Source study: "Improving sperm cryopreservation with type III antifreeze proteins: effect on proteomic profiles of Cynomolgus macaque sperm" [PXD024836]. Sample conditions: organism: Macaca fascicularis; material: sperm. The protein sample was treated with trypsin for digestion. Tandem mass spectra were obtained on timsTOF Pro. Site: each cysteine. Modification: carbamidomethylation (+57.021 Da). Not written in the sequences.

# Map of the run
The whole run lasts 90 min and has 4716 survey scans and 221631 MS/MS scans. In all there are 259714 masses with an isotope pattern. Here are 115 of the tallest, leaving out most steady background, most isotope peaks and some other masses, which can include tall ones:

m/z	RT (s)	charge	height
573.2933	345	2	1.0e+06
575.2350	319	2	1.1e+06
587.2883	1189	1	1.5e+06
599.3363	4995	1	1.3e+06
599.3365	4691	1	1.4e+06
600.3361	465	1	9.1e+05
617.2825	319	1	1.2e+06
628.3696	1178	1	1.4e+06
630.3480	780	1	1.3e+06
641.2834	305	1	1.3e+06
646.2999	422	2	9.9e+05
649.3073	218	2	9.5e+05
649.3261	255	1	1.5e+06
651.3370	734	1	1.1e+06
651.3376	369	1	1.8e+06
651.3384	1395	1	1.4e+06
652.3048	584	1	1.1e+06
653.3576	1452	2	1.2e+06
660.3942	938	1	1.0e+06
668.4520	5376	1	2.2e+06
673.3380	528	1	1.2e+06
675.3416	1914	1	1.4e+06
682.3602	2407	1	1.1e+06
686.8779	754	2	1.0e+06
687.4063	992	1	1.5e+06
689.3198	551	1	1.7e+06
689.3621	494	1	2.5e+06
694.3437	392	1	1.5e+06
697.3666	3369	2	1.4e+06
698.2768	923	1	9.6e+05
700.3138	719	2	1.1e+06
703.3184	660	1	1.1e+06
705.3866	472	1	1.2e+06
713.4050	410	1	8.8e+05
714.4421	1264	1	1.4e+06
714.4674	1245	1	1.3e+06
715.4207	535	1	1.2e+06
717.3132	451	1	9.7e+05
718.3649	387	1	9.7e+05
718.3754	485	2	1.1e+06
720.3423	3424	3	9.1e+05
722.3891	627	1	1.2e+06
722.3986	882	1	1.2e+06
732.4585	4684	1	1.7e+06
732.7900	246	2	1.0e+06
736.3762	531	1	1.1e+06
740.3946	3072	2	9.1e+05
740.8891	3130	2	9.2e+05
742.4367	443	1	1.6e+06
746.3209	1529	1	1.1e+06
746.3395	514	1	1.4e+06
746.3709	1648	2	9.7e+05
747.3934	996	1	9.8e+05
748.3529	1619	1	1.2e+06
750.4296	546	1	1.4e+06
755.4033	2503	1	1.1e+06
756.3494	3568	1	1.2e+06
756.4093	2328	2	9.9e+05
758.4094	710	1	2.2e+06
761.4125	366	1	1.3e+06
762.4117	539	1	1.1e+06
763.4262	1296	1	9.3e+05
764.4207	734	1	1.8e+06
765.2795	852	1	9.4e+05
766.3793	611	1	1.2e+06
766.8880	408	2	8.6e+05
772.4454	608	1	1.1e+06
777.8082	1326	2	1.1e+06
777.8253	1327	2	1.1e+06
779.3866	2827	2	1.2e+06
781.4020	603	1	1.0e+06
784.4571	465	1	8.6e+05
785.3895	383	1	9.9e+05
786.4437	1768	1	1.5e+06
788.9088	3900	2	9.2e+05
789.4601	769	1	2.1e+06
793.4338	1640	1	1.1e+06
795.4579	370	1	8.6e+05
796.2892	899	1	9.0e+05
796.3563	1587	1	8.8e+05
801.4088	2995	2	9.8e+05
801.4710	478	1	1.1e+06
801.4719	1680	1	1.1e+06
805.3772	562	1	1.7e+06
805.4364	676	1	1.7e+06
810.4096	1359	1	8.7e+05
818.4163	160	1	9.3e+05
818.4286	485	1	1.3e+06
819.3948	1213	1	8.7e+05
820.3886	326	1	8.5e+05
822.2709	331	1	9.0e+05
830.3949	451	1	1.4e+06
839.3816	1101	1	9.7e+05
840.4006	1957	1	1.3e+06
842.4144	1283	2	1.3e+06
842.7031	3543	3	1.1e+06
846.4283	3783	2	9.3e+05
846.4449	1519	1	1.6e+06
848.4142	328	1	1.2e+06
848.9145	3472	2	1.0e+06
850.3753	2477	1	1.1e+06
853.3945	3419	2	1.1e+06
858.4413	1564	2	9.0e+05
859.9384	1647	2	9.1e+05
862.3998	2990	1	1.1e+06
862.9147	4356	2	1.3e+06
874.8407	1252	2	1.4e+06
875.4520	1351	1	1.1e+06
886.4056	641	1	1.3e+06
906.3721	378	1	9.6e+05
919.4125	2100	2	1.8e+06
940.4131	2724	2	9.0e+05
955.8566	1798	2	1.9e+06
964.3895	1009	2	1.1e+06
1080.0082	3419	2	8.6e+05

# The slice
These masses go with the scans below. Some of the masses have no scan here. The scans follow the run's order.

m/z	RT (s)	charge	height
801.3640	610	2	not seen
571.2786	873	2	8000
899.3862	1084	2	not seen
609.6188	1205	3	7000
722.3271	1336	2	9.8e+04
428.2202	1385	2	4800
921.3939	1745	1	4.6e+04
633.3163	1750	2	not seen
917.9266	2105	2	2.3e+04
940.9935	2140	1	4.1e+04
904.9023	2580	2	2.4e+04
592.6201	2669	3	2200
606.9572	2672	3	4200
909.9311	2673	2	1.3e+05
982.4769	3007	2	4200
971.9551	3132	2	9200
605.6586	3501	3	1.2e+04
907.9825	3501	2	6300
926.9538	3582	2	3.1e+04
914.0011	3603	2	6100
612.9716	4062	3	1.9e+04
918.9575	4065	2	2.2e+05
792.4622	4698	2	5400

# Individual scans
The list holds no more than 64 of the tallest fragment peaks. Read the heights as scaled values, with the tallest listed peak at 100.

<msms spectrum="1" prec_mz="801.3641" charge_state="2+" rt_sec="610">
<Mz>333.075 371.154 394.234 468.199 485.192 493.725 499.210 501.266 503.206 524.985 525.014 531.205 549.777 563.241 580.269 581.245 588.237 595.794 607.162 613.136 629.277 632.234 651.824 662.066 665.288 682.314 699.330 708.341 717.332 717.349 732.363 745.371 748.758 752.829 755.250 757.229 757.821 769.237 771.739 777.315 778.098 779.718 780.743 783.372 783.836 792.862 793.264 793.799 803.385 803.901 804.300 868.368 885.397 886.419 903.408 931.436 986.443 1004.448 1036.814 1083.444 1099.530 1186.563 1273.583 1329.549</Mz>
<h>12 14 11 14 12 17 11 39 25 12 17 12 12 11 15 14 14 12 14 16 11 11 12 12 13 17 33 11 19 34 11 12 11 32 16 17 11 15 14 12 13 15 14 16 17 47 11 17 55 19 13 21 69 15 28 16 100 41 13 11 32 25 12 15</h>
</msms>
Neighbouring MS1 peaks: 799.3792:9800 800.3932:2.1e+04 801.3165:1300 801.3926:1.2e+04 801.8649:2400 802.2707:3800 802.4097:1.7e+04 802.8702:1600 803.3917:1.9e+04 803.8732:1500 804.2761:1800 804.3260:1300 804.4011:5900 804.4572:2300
Ions assigned: no assignments
Peptide: none found

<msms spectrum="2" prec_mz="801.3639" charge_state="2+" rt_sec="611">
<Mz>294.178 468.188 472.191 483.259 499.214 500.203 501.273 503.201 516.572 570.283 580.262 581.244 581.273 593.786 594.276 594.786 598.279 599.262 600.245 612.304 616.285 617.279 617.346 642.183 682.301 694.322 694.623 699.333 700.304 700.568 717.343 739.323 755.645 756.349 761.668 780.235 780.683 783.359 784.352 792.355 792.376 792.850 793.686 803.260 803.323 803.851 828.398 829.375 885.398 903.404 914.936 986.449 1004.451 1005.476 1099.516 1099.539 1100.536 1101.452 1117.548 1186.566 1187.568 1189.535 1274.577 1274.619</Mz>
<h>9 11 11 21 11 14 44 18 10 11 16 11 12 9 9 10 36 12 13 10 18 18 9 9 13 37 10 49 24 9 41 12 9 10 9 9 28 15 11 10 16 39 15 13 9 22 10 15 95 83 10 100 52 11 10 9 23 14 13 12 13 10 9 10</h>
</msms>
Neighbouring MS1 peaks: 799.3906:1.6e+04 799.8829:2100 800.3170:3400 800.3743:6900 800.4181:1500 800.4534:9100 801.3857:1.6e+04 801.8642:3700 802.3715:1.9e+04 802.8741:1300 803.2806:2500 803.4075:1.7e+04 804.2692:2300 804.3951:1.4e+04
Ions assigned:
y4: 501.273
y5 +E[Dehydrated]: 612.304
y6 +S: 699.333
y7 +E: 828.398
y8 +G: 885.398
y9 +T: 986.449
y10 +L: 1099.539
y11 +S: 1186.566
y11(2+): 593.786
y13(2+) +NS: 694.322
b5: 503.201
b6 +L: 616.285
b7 +T: 717.343
b9 +GE: 903.404
b11 +SE[Dehydrated]: 1101.452
y4-H2O: 483.259
y6-NH3: 682.301
b6-H2O: 598.279
b6-NH3: 599.262
b7-NH3: 700.304
b8-H2O: 756.349
prec-H2O(2+): 792.376
prec-NH3(2+): 792.850
y11+i: 1187.568
Peptide: VDNSSLTGESE[Dehydrated]PQTR
P(correct): 30%
Also possible: VDNSSLT[Dehydrated]GESEPQTR, probability 30%; VDNSSLTGES[Dehydrated]EPQTR, probability 15%; VDNSS[Dehydrated]LTGESEPQTR, probability 5%; anything else, probability 20%
These differ only in where the modification sits.

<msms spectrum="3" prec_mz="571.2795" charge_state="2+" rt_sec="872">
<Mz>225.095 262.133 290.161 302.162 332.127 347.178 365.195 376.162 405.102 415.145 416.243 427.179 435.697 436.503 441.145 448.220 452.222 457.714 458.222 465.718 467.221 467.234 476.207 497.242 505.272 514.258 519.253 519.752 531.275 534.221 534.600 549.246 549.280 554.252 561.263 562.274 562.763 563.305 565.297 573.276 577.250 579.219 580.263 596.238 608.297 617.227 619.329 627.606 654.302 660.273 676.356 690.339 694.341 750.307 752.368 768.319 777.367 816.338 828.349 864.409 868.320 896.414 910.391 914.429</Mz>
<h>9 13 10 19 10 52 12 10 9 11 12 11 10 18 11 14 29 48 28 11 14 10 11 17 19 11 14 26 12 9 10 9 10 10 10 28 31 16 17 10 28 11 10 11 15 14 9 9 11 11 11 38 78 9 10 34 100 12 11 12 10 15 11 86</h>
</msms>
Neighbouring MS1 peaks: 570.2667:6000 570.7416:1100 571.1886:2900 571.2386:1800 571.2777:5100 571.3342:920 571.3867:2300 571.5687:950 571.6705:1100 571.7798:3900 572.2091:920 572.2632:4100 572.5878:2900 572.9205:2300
Ions assigned:
y2 +DK: 262.133
y3 +W: 448.220
y4 +E: 577.250
y5 +L: 690.339
y6 +S: 777.367
y7 +H: 914.429
y7(2+): 457.714
y8(2+) +I: 514.258
b3 +NIH: 365.195
b4 +S: 452.222
b5 +L: 565.297
b6 +E: 694.341
y7-H2O: 896.414
b3-H2O: 347.178
prec-H2O(2+): 562.274
prec-NH3(2+): 562.763
HS internal: 225.095
HSLE internal: 467.221
Peptide: NIHSLEWDK
P(correct): 99%

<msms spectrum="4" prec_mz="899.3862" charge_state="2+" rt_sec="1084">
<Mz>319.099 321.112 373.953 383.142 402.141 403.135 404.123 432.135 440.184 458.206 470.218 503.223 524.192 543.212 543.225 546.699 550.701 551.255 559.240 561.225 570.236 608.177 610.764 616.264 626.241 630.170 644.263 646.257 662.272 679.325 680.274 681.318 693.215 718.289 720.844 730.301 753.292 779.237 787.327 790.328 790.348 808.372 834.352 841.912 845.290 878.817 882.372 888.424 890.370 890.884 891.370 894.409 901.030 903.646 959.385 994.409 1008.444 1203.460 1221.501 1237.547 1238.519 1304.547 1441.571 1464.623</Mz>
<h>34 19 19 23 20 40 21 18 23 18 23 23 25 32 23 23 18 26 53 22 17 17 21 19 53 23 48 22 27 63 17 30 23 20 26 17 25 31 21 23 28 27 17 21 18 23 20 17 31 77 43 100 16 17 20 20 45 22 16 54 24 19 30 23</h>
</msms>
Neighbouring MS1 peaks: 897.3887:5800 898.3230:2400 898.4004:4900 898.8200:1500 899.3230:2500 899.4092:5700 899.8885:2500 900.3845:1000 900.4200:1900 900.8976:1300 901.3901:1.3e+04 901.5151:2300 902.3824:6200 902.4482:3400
Ions assigned:
y4: 551.255
y5 +Q: 679.325
y7 +SQ: 894.409
y8 +N: 1008.444
y10 +TQ: 1237.547
b5: 561.225
b6 +T: 662.272
b7 +Q: 790.328
y6-NH3: 790.348
y10-NH3(2+): 610.764
b5-H2O: 543.212
b6-H2O: 644.263
prec-NH3(2+): 890.884
CITQ internal: 503.223
Peptide: EGTCITQNSQQCMLK
P(correct): 85%
Also possible: anything else, probability 15%

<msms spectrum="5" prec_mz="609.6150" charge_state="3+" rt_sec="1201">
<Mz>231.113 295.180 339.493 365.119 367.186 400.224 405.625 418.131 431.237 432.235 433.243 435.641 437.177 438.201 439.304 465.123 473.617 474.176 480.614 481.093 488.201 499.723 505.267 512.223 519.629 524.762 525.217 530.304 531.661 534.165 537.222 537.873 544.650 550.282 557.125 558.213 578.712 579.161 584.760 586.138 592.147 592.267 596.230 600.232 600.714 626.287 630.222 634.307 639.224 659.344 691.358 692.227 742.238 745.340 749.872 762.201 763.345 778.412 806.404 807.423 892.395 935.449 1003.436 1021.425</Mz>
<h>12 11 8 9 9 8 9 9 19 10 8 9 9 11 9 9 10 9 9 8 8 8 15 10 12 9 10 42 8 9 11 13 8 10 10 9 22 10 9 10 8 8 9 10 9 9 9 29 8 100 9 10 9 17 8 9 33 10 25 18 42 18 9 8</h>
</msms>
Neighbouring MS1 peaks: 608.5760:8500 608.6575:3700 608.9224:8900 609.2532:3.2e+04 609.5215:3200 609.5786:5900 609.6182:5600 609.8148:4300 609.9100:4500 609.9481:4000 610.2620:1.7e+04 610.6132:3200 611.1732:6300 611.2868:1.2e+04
Ions assigned:
y4: 505.267
y5 +E: 634.307
y6 +E: 763.345
y7 +E: 892.395
y8 +E: 1021.425
y9(2+) +F: 584.760
b4: 431.237
b5 +V: 530.304
b6 +E: 659.344
b7 +F: 806.404
b8 +E: 935.449
y3-H2O: 400.224
y6-H2O: 745.340
y8-H2O: 1003.436
a7: 778.412
Peptide: HT[Dehydrated]PLVEFEEEESDKR
P(correct): 80%
Also possible: anything else, probability 20%

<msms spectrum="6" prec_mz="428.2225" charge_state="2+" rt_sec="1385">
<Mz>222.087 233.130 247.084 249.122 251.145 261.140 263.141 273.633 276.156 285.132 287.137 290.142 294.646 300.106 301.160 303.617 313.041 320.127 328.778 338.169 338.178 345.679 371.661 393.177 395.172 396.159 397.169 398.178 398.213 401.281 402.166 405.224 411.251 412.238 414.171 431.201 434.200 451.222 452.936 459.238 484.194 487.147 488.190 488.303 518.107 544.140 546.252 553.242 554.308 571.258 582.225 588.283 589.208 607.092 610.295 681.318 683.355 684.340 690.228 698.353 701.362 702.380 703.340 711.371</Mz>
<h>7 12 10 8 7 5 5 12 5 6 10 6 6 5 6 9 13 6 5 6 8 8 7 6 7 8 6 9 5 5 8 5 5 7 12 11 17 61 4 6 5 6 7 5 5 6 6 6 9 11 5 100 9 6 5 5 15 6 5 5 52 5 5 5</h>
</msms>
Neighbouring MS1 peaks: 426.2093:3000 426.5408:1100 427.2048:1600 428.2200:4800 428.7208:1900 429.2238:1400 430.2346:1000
Ions assigned: no assignments
Peptide: no peptide assigned

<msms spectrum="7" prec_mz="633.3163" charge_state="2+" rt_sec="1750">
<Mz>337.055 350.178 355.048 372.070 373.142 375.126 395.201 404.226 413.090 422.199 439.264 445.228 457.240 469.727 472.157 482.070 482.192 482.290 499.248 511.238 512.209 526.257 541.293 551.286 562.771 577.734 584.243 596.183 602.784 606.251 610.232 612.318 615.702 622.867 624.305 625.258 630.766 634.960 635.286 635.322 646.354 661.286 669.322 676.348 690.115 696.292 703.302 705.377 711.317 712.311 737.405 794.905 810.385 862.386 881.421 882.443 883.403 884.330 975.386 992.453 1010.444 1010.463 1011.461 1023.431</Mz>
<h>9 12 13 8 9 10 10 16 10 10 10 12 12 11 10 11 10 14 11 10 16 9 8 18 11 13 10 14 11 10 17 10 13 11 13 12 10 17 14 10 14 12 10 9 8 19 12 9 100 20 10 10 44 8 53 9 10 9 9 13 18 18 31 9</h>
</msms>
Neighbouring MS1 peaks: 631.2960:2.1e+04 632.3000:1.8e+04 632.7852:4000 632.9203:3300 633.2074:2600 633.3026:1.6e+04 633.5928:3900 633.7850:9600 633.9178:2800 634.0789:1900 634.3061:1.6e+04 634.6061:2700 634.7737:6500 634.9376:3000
Ions assigned:
y4: 551.286
y5 +C: 711.317
y6 +V: 810.385
y7 +A: 881.421
y8 +E: 1010.463
y8-H2O: 992.453
prec-H2O(2+): 624.305
Peptide: AALEAVCFQTR
P(correct): 99%

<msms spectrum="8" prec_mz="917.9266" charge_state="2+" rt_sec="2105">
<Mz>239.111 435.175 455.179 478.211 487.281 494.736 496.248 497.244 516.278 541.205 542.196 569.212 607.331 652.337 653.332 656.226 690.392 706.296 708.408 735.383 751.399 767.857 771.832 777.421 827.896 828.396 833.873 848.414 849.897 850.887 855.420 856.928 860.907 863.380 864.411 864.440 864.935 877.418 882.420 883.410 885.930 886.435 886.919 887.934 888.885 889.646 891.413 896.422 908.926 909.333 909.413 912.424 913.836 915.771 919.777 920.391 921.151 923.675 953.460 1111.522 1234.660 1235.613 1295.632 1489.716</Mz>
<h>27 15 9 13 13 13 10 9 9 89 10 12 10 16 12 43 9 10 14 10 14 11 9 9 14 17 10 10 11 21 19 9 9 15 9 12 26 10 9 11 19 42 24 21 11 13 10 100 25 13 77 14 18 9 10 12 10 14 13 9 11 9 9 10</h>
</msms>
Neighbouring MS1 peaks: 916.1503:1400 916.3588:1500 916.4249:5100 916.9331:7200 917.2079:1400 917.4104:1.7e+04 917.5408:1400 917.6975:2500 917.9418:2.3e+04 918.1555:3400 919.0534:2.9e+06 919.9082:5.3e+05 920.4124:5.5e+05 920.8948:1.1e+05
Ions assigned:
y4: 541.205
y5 +D: 656.226
b2 +HT: 239.111
b5 +K[Carbamyl]EI: 652.337
b6 +V: 751.399
b8 +SD: 953.460
prec-CH4SO(2+): 885.930
prec-H2O(2+): 908.926
prec-NH3(2+): 909.413
Peptide: HTK[Carbamyl]EIVSDLIDSCM[Oxidation]K
P(correct): 35%
Also possible: anything else, probability 65%

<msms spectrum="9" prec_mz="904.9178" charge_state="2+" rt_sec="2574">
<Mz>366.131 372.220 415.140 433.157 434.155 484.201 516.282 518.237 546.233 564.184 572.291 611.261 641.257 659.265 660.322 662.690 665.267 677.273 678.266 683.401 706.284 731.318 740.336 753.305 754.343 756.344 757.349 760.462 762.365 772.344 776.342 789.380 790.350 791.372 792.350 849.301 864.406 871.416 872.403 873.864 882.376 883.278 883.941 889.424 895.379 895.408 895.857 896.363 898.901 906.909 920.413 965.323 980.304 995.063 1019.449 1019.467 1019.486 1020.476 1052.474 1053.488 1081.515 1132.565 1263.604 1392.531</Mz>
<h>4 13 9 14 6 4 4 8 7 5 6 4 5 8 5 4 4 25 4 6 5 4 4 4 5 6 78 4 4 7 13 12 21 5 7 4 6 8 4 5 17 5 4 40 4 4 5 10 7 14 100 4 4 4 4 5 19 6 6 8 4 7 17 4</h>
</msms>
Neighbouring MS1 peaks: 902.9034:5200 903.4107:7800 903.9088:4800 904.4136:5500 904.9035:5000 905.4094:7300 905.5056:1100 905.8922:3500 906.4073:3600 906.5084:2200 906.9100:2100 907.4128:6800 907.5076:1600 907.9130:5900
Ions assigned:
y7: 757.349
y8 +Y: 920.413
y9 +V: 1019.486
y10 +L: 1132.565
y11 +M: 1263.604
b4: 433.157
b5 +I: 546.233
b6 +M: 677.273
b7 +L: 790.350
b8 +V: 889.424
b9 +Y: 1052.474
b4-H2O: 415.140
b6-H2O: 659.265
b7-H2O: 772.344
b8-H2O: 871.416
a5: 518.237
a7: 762.365
Peptide: TSEDIMLVYPAGDQNR
P(correct): 90%

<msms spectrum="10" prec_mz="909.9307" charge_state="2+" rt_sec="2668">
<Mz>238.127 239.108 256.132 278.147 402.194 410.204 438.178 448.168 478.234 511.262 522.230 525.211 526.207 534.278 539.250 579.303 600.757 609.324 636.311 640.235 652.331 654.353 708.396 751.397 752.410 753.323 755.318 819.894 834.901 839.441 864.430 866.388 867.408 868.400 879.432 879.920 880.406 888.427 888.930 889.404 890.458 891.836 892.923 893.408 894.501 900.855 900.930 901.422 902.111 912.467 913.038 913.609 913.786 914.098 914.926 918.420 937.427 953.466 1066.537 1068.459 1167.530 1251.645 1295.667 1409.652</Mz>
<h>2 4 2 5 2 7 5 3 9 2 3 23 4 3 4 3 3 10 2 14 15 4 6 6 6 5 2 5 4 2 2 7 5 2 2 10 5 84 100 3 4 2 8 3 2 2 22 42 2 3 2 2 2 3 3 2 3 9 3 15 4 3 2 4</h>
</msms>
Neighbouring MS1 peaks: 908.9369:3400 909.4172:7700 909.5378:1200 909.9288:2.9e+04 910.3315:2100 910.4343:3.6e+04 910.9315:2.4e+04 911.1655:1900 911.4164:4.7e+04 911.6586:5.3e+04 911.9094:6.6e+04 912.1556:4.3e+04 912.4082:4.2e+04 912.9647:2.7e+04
Ions assigned:
y2 +MK: 278.147
y3 +C: 438.178
y4 +S: 525.211
y5 +D: 640.235
y6 +I: 753.323
y7 +L: 866.388
y9 +SD: 1068.459
y10 +V: 1167.530
y12 +EI: 1409.652
b2 +HT: 239.108
b3 +K[Carbamyl]: 410.204
b4 +E: 539.250
b5 +I: 652.331
b6 +V: 751.397
b8 +SD: 953.466
b9 +L: 1066.537
b4-NH3: 522.230
prec-H2O(2+): 900.930
prec-NH3(2+): 901.422
TK[Carbamyl]E internal: 402.194
Peptide: HTK[Carbamyl]EIVSDLIDSCMK
P(correct): 85%
Also possible: anything else, probability 15%

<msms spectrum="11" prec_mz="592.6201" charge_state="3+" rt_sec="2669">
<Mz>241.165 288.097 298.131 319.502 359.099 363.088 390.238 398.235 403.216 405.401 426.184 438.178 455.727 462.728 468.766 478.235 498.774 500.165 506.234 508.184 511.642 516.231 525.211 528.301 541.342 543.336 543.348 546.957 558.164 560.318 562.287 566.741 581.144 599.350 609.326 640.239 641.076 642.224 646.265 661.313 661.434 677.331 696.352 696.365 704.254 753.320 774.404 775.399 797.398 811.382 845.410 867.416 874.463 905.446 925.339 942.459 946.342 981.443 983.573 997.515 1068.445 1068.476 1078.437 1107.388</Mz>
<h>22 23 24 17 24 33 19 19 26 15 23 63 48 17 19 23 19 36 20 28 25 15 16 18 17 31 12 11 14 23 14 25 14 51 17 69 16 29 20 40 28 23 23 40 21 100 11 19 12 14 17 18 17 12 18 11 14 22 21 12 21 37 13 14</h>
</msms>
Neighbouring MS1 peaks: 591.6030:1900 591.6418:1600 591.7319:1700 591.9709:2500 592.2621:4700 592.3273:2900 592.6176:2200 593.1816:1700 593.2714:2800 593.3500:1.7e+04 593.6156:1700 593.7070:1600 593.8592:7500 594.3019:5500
Relative to scan 10, this peptide measures about 43.01 Da lighter. The peaks in common include that scan's y3, y4, y5, y6 and y9. Shifted by that mass: scan 10's b5 to 609.326.
Ions assigned:
y3 +CMK: 438.178
y4 +S: 525.211
y5 +D: 640.239
y6 +I: 753.320
y8 +DL: 981.443
y9 +S: 1068.476
b5: 609.326
b8(2+) +VSD: 455.727
y4-NH3: 508.184
y14-NH3(2+): 811.382
b4-H2O: 478.235
Peptide: HTKEIVSDLIDSCMK
P(correct): 99%

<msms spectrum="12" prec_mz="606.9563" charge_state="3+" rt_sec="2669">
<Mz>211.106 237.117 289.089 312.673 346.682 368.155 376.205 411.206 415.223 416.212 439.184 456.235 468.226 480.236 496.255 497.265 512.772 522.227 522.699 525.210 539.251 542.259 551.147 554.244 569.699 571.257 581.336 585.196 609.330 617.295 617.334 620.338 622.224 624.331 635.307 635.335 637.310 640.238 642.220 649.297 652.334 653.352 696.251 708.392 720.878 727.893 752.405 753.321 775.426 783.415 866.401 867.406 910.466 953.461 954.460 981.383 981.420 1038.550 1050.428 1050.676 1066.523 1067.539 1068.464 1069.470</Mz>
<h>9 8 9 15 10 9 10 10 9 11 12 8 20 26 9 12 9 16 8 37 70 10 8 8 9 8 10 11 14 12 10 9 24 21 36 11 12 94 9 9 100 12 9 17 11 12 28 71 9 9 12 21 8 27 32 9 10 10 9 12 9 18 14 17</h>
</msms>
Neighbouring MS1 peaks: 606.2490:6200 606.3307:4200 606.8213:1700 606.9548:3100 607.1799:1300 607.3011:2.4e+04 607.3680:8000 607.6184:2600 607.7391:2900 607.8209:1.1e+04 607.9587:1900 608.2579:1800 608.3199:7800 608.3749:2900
The same neutral mass as scan 10, at another charge and at about the same time. The peaks in common include scan 10's b4, b5, b8, y4, y5, y6, y7 and y9.
Ions assigned:
y4: 525.210
y5 +D: 640.238
y6 +I: 753.321
y7 +L: 866.401
y8 +D: 981.420
y9 +S: 1068.464
b4: 539.251
b5 +I: 652.334
b6(2+) +V: 376.205
b8 +SD: 953.461
y5-H2O: 622.224
y6-H2O(2+): 368.155
b4-NH3: 522.227
b5-NH3: 635.307
b7-NH3(2+): 411.206
b8-H2O(2+): 468.226
b8+i: 954.460
y9+i: 1069.470
Peptide: HTK[Carbamyl]EIVSDLIDSCMK
P(correct): 70%
Also possible: [Carbamyl]-HTKEIVSDLIDSCMK, probability 20%
These differ only in where the modification sits.

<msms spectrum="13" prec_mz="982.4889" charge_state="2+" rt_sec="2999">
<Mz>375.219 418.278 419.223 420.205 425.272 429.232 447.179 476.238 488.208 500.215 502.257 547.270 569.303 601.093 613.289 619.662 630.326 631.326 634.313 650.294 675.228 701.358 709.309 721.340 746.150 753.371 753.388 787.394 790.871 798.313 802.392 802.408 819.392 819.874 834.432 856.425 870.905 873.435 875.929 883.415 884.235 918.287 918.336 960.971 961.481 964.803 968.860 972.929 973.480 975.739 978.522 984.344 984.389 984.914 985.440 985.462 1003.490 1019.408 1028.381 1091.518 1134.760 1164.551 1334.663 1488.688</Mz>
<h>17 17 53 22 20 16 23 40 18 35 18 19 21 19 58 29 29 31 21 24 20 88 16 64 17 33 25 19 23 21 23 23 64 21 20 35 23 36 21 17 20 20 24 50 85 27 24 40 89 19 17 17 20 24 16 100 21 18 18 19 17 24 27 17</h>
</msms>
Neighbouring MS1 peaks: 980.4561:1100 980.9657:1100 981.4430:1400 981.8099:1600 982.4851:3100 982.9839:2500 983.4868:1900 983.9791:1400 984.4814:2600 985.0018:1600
Ions assigned:
y4: 419.223
y6 +SQ: 634.313
y7 +S: 721.340
y8 +I: 834.432
y10 +EQ: 1091.518
y13 +ATA: 1334.663
y14(2+) +K[Carbamyl]: 753.388
b5: 630.326
b6 +A: 701.358
b7 +T: 802.408
b8 +A: 873.435
b8-NH3: 856.425
b9-NH3: 985.462
prec-H2O(2+): 973.480
Peptide: MDVLK[Carbamyl]ATAEQISSQTGNK
P(correct): 40%
Also possible: anything else, probability 60%

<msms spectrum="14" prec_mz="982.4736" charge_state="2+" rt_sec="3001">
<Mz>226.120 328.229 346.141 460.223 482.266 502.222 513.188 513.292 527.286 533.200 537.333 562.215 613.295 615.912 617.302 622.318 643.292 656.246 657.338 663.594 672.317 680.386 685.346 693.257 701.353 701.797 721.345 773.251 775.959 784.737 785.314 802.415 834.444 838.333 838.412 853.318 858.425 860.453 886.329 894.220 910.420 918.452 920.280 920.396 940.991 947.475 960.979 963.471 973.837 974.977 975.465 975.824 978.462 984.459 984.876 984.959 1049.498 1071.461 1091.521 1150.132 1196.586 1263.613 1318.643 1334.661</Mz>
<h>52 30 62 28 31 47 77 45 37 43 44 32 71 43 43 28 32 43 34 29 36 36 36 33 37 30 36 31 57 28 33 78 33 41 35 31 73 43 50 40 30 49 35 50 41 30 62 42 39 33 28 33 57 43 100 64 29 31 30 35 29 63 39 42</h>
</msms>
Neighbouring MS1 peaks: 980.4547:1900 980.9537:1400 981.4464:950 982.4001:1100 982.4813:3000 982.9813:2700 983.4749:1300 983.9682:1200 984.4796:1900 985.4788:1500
Ions assigned:
y7: 721.345
y8 +I: 834.444
y10 +EQ: 1091.521
y12 +TA: 1263.613
y13 +A: 1334.661
b3 +MDV: 346.141
b6 +LK[Carbamyl]A: 701.353
b7 +T: 802.415
b11(2+): 622.318
b5-NH3: 613.295
Peptide: MDVLK[Carbamyl]ATAEQISSQTGNK
P(correct): 35%
Also possible: anything else, probability 65%

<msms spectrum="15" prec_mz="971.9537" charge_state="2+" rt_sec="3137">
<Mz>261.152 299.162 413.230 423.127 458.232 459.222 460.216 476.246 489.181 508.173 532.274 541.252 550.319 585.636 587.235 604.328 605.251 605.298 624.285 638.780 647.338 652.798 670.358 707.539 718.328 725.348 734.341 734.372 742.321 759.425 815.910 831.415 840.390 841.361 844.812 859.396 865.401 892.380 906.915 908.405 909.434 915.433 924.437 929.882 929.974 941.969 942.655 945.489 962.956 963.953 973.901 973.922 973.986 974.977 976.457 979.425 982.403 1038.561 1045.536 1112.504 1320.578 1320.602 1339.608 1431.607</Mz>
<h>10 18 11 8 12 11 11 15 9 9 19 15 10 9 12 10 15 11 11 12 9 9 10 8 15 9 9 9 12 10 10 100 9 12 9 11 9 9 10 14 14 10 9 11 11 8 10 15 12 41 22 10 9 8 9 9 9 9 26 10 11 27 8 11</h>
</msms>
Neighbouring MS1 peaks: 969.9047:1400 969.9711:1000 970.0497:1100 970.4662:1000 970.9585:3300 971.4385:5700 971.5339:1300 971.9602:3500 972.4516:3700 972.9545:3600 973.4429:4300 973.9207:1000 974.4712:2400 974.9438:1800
Ions assigned:
y6: 647.338
y7 +S: 734.372
y8 +P: 831.415
y10 +TL: 1045.536
y12 +N[Deamidated]C: 1320.602
y13(2+) +F: 734.341
b4: 476.246
b9: 1112.504
y13-H2O(2+): 725.348
b4-H2O: 458.232
b4-NH3: 459.222
b5-H2O: 605.298
b8-NH3: 982.403
prec-H2O(2+): 962.956
Peptide: QFTVFN[Deamidated]CTLPSNASIDK
P(correct): 85%
Also possible: anything else, probability 15%

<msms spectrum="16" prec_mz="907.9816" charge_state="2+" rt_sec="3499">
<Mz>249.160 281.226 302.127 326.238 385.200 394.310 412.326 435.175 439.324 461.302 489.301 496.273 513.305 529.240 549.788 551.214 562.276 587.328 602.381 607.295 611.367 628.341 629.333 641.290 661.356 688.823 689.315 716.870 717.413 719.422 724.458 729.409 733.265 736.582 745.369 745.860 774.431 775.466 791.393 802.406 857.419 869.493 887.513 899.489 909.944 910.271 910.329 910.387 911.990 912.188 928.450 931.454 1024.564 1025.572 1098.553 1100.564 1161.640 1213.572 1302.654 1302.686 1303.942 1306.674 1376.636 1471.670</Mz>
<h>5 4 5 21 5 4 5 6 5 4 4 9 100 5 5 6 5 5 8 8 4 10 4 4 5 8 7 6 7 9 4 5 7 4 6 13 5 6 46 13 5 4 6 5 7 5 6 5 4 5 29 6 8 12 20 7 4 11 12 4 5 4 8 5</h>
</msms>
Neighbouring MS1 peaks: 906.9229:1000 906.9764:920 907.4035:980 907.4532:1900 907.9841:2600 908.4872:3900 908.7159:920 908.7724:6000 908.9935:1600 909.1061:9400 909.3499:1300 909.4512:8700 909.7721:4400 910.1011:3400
Ions assigned:
y4: 513.305
y5 +D: 628.341
y6 +Y: 791.393
y7 +H: 928.450
y9 +GI: 1098.553
y9(2+): 549.788
y10 +D: 1213.572
y10(2+): 607.295
y11 +Y: 1376.636
y11(2+): 688.823
y12(2+) +I: 745.369
b3 +VLL: 326.238
b4 +I: 439.324
b5 +Y: 602.381
b6 +D: 717.413
b7 +G: 774.431
b8 +I: 887.513
b9 +H: 1024.564
b11 +YD: 1302.654
y4-NH3: 496.273
b8-H2O: 869.493
Peptide: VLLIYDGIHYDPLQR
P(correct): 99%

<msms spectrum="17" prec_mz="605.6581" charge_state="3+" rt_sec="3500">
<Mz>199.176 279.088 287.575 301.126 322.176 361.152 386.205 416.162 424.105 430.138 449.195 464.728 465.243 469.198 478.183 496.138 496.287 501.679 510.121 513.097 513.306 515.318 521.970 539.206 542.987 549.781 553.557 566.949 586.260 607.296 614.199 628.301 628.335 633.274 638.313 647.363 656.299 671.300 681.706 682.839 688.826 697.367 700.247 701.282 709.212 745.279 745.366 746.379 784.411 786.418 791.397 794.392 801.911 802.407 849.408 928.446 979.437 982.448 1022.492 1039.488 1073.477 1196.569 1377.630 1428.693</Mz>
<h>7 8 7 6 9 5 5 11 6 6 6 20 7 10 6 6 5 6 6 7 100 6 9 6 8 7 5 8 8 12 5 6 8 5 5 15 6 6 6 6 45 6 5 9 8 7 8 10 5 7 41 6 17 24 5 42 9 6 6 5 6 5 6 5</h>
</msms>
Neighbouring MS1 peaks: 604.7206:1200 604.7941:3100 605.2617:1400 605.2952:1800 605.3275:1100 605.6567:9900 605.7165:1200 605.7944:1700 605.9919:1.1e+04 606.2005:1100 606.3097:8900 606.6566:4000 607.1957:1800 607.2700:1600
The same neutral mass as scan 16, at another charge and at about the same time. The peaks in common include scan 16's y4, y5, y6, y7, y9(2+), y10(2+), y11(2+) and y12(2+).
Ions assigned:
y4: 513.306
y5 +D: 628.335
y6 +Y: 791.397
y7 +H: 928.446
y7(2+): 464.728
y9(2+) +GI: 549.781
y10(2+) +D: 607.296
y11(2+) +Y: 688.826
y12(2+) +I: 745.366
y13(2+) +L: 801.911
y4-NH3: 496.287
y10-NH3: 1196.569
HY internal: 301.126
IYDG internal: 449.195
y13(2+)+i: 802.407
Peptide: VLLIYDGIHYDPLQR
P(correct): 99%

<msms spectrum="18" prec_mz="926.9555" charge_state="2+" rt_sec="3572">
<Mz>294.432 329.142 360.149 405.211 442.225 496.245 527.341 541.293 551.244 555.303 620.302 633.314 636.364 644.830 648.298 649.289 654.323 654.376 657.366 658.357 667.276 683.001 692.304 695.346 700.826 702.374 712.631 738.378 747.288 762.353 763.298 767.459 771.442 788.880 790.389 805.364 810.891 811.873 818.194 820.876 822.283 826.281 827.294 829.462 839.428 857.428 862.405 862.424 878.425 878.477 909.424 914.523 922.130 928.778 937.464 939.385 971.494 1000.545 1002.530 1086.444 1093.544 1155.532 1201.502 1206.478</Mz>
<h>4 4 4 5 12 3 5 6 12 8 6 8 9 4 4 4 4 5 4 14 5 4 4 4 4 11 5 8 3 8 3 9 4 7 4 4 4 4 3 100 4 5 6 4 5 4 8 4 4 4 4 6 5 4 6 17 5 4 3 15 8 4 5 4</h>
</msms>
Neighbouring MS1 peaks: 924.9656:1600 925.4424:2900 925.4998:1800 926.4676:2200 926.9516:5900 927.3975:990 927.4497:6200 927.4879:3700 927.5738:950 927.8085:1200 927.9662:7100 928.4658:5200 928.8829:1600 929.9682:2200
Ions assigned:
y4: 551.244
y7 +LCD: 939.385
y8 +F: 1086.444
y14(2+): 820.876
b6: 541.293
b7 +I: 654.376
b8 +L: 767.459
b9 +F: 914.523
y10-NH3(2+): 648.298
y14-CH4SO(2+): 788.880
y14-H2O(2+): 811.873
b7-H2O: 636.364
PGSS internal: 329.142
PGSSI internal: 442.225
Peptide: VLPGSSILFLCDM[Oxidation]QEK
P(correct): 90%

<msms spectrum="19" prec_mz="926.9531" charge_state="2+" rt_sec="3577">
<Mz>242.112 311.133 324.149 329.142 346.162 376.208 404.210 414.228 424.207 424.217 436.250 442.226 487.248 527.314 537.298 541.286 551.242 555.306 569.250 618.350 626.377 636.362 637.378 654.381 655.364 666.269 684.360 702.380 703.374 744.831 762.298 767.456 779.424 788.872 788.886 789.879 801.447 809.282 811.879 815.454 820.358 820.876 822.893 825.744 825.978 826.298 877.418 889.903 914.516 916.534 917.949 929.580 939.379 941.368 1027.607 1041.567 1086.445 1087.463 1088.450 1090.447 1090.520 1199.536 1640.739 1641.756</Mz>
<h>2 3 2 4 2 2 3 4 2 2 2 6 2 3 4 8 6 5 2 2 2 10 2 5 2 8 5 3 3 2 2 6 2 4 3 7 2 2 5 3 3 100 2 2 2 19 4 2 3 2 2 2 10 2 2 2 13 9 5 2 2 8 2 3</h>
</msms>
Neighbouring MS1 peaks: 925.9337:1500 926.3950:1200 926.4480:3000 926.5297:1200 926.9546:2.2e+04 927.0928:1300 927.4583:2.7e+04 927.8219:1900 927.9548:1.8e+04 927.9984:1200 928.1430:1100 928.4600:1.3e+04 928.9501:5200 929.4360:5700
Same precursor as scan 18 and at about the same time. Recurring here: scan 18's b6, b7, b8, b9, y4, y7, y8 and y14(2+).
Ions assigned:
y3 +QEK: 404.210
y4 +M[Oxidation]: 551.242
y5 +D: 666.269
y6 +C: 826.298
y7 +L: 939.379
y8 +F: 1086.445
y9 +L: 1199.536
y14: 1640.739
y14(2+): 820.876
y15(2+) +L: 877.418
b6: 541.286
b7 +I: 654.381
b8 +L: 767.456
b9 +F: 914.516
b10 +L: 1027.607
y4-CH4SO: 487.248
y6-CH4SO: 762.298
y14-H2O(2+): 811.879
b5-H2O: 436.250
b7-H2O: 636.362
a7: 626.377
prec-H2O(2+): 917.949
PGS internal: 242.112
PGSS internal: 329.142
PGSSI internal: 442.226
PGSSIL internal: 555.306
y14+i: 1641.756
Peptide: VLPGSSILFLCDM[Oxidation]QEK
P(correct): 99%

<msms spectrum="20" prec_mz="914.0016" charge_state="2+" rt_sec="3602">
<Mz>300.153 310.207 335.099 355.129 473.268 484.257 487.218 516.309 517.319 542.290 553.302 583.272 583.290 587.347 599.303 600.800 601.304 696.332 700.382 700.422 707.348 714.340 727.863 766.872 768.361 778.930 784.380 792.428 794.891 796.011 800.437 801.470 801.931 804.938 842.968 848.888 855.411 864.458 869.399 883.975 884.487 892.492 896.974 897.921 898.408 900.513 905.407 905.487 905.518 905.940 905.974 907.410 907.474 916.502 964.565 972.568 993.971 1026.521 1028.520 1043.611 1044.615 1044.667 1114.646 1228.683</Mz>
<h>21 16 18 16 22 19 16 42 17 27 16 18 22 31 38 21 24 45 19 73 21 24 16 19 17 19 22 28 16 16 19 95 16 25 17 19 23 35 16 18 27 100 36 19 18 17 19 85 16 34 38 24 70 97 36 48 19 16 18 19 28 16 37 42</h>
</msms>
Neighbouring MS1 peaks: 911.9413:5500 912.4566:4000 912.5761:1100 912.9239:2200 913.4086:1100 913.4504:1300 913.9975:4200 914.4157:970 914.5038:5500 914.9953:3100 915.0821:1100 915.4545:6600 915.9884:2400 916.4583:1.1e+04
Ions assigned:
y4: 516.309
y5 +A: 587.347
y6 +I: 700.422
y7 +T: 801.470
y8 +K[Carbamyl]: 972.568
y9 +A: 1043.611
y10 +A: 1114.646
y11 +N: 1228.683
y15(2+): 800.437
y16(2+) +Q: 864.458
b6: 599.303
b8 +NA: 784.380
b9 +A: 855.411
b10 +K[Carbamyl]: 1026.521
b7-NH3: 696.332
prec-NH3(2+): 905.487
IAD internal: 300.153
Peptide: VQSGNINAAK[Carbamyl]TIADIIR
P(correct): 90%

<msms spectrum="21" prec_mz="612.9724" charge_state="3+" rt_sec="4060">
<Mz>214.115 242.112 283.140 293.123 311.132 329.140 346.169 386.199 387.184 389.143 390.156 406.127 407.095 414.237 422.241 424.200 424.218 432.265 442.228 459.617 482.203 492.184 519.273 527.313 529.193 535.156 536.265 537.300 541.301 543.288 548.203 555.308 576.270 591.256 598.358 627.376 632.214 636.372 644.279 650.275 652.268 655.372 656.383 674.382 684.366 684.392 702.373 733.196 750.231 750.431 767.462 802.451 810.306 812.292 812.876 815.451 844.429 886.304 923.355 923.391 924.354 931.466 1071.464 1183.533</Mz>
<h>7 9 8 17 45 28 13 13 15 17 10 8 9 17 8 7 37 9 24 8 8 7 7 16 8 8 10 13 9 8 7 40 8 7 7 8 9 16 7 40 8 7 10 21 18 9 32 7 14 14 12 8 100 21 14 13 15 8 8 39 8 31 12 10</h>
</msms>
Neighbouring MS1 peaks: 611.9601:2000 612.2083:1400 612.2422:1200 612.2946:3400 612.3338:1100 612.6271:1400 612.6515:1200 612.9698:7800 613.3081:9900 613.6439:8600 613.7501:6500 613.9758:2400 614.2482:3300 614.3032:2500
Against scan 19, the neutral mass is about 16.00 Da lighter. The peaks in common include scan 19's b8. Moved by the same mass, divided by the ion's charge: scan 19's y5 to 650.275, y6 to 810.306, y7 to 923.391, y9 to 1183.533, y14(2+) to 812.876.
Ions assigned:
y5: 650.275
y6 +C: 810.306
y7 +L: 923.391
y9 +LF: 1183.533
y14(2+): 812.876
b6: 541.301
b8 +IL: 767.462
y3-H2O: 386.199
y3-NH3: 387.184
b7-H2O: 636.372
PGS internal: 242.112
LCD internal: 389.143
PGSSI internal: 442.228
CDMQ internal: 535.156
PGSSIL internal: 555.308
Peptide: VLPGSSILFLCDMQEK
P(correct): 90%

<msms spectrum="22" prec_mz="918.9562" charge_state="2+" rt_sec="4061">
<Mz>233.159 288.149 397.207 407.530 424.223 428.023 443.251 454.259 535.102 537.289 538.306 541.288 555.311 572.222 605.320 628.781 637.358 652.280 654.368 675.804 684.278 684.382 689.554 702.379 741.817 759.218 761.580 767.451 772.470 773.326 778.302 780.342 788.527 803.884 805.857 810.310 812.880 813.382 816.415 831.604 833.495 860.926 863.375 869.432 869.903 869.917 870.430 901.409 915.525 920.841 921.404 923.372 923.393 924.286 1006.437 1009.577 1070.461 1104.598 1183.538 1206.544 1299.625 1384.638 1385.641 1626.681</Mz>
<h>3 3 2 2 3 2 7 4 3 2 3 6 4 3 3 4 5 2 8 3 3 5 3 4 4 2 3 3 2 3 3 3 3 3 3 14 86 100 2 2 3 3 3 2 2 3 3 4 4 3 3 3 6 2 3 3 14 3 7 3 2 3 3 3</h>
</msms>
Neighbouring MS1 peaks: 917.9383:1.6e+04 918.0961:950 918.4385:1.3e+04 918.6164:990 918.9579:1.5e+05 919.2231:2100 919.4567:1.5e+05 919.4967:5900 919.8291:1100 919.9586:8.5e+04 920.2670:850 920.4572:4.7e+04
The same neutral mass as scan 21, in a different charge state and at about the same time. The peaks in common include scan 21's b6, b8, y6, y7, y9 and y14(2+).
Ions assigned:
y6: 810.310
y7 +L: 923.393
y8 +F: 1070.461
y9 +L: 1183.538
y14(2+): 812.880
y15(2+) +L: 869.432
b5: 454.259
b6 +S: 541.288
b7 +I: 654.368
b8 +L: 767.451
y14-H2O(2+): 803.884
y15-NH3(2+): 860.926
PGSSIL internal: 555.311
y14(2+)+i: 813.382
Peptide: VLPGSSILFLCDMQEK
P(correct): 99%

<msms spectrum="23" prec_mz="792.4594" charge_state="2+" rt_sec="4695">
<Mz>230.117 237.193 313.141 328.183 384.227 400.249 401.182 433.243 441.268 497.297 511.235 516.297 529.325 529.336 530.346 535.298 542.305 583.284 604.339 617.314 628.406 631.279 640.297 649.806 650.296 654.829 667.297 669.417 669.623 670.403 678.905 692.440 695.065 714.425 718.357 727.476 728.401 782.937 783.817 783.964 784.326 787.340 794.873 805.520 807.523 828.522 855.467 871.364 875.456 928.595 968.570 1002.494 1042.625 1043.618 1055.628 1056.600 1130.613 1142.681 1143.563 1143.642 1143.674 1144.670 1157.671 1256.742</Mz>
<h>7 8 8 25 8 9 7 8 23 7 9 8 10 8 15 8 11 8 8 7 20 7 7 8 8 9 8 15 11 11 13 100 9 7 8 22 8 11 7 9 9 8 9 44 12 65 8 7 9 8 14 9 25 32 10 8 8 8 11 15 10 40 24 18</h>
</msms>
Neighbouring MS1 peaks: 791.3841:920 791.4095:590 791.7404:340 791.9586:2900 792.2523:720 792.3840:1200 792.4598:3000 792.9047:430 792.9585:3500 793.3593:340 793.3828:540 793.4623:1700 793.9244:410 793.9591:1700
Ions assigned:
y4: 529.336
y5 +V: 628.406
y6 +V: 727.476
y7 +T: 828.522
y9 +N[Deamidated]V: 1042.625
y10 +T: 1143.674
y11 +L: 1256.742
b3 +DIV: 328.183
b4 +L: 441.268
b5 +T: 542.305
y12-H2O(2+): 669.417
prec-NH3(2+): 783.964
Peptide: DIVLTN[Deamidated]VTVVQLLR
P(correct): 95%

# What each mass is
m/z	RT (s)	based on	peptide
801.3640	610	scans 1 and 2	VDNSSLTGESE[Dehydrated]PQTR (only a guess)
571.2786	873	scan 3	NIHSLEWDK
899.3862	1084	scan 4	EGTCITQNSQQCMLK
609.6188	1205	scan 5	HT[Dehydrated]PLVEFEEEESDKR (uncertain)
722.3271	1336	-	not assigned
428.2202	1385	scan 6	not assigned
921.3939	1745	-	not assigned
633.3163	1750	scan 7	AALEAVCFQTR
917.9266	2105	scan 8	HTK[Carbamyl]EIVSDLIDSCM[Oxidation]K (only a guess)
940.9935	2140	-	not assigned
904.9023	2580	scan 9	TSEDIMLVYPAGDQNR
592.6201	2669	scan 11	HTKEIVSDLIDSCMK
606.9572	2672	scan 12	HTK[Carbamyl]EIVSDLIDSCMK (site uncertain)
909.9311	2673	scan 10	HTK[Carbamyl]EIVSDLIDSCMK
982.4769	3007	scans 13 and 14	MDVLK[Carbamyl]ATAEQISSQTGNK (only a guess)
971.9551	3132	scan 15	QFTVFN[Deamidated]CTLPSNASIDK
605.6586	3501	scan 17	VLLIYDGIHYDPLQR
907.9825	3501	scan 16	VLLIYDGIHYDPLQR
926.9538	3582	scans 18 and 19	VLPGSSILFLCDM[Oxidation]QEK
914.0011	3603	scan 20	VQSGNINAAK[Carbamyl]TIADIIR
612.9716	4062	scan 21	VLPGSSILFLCDMQEK
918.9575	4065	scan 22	VLPGSSILFLCDMQEK
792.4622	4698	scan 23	DIVLTN[Deamidated]VTVVQLLR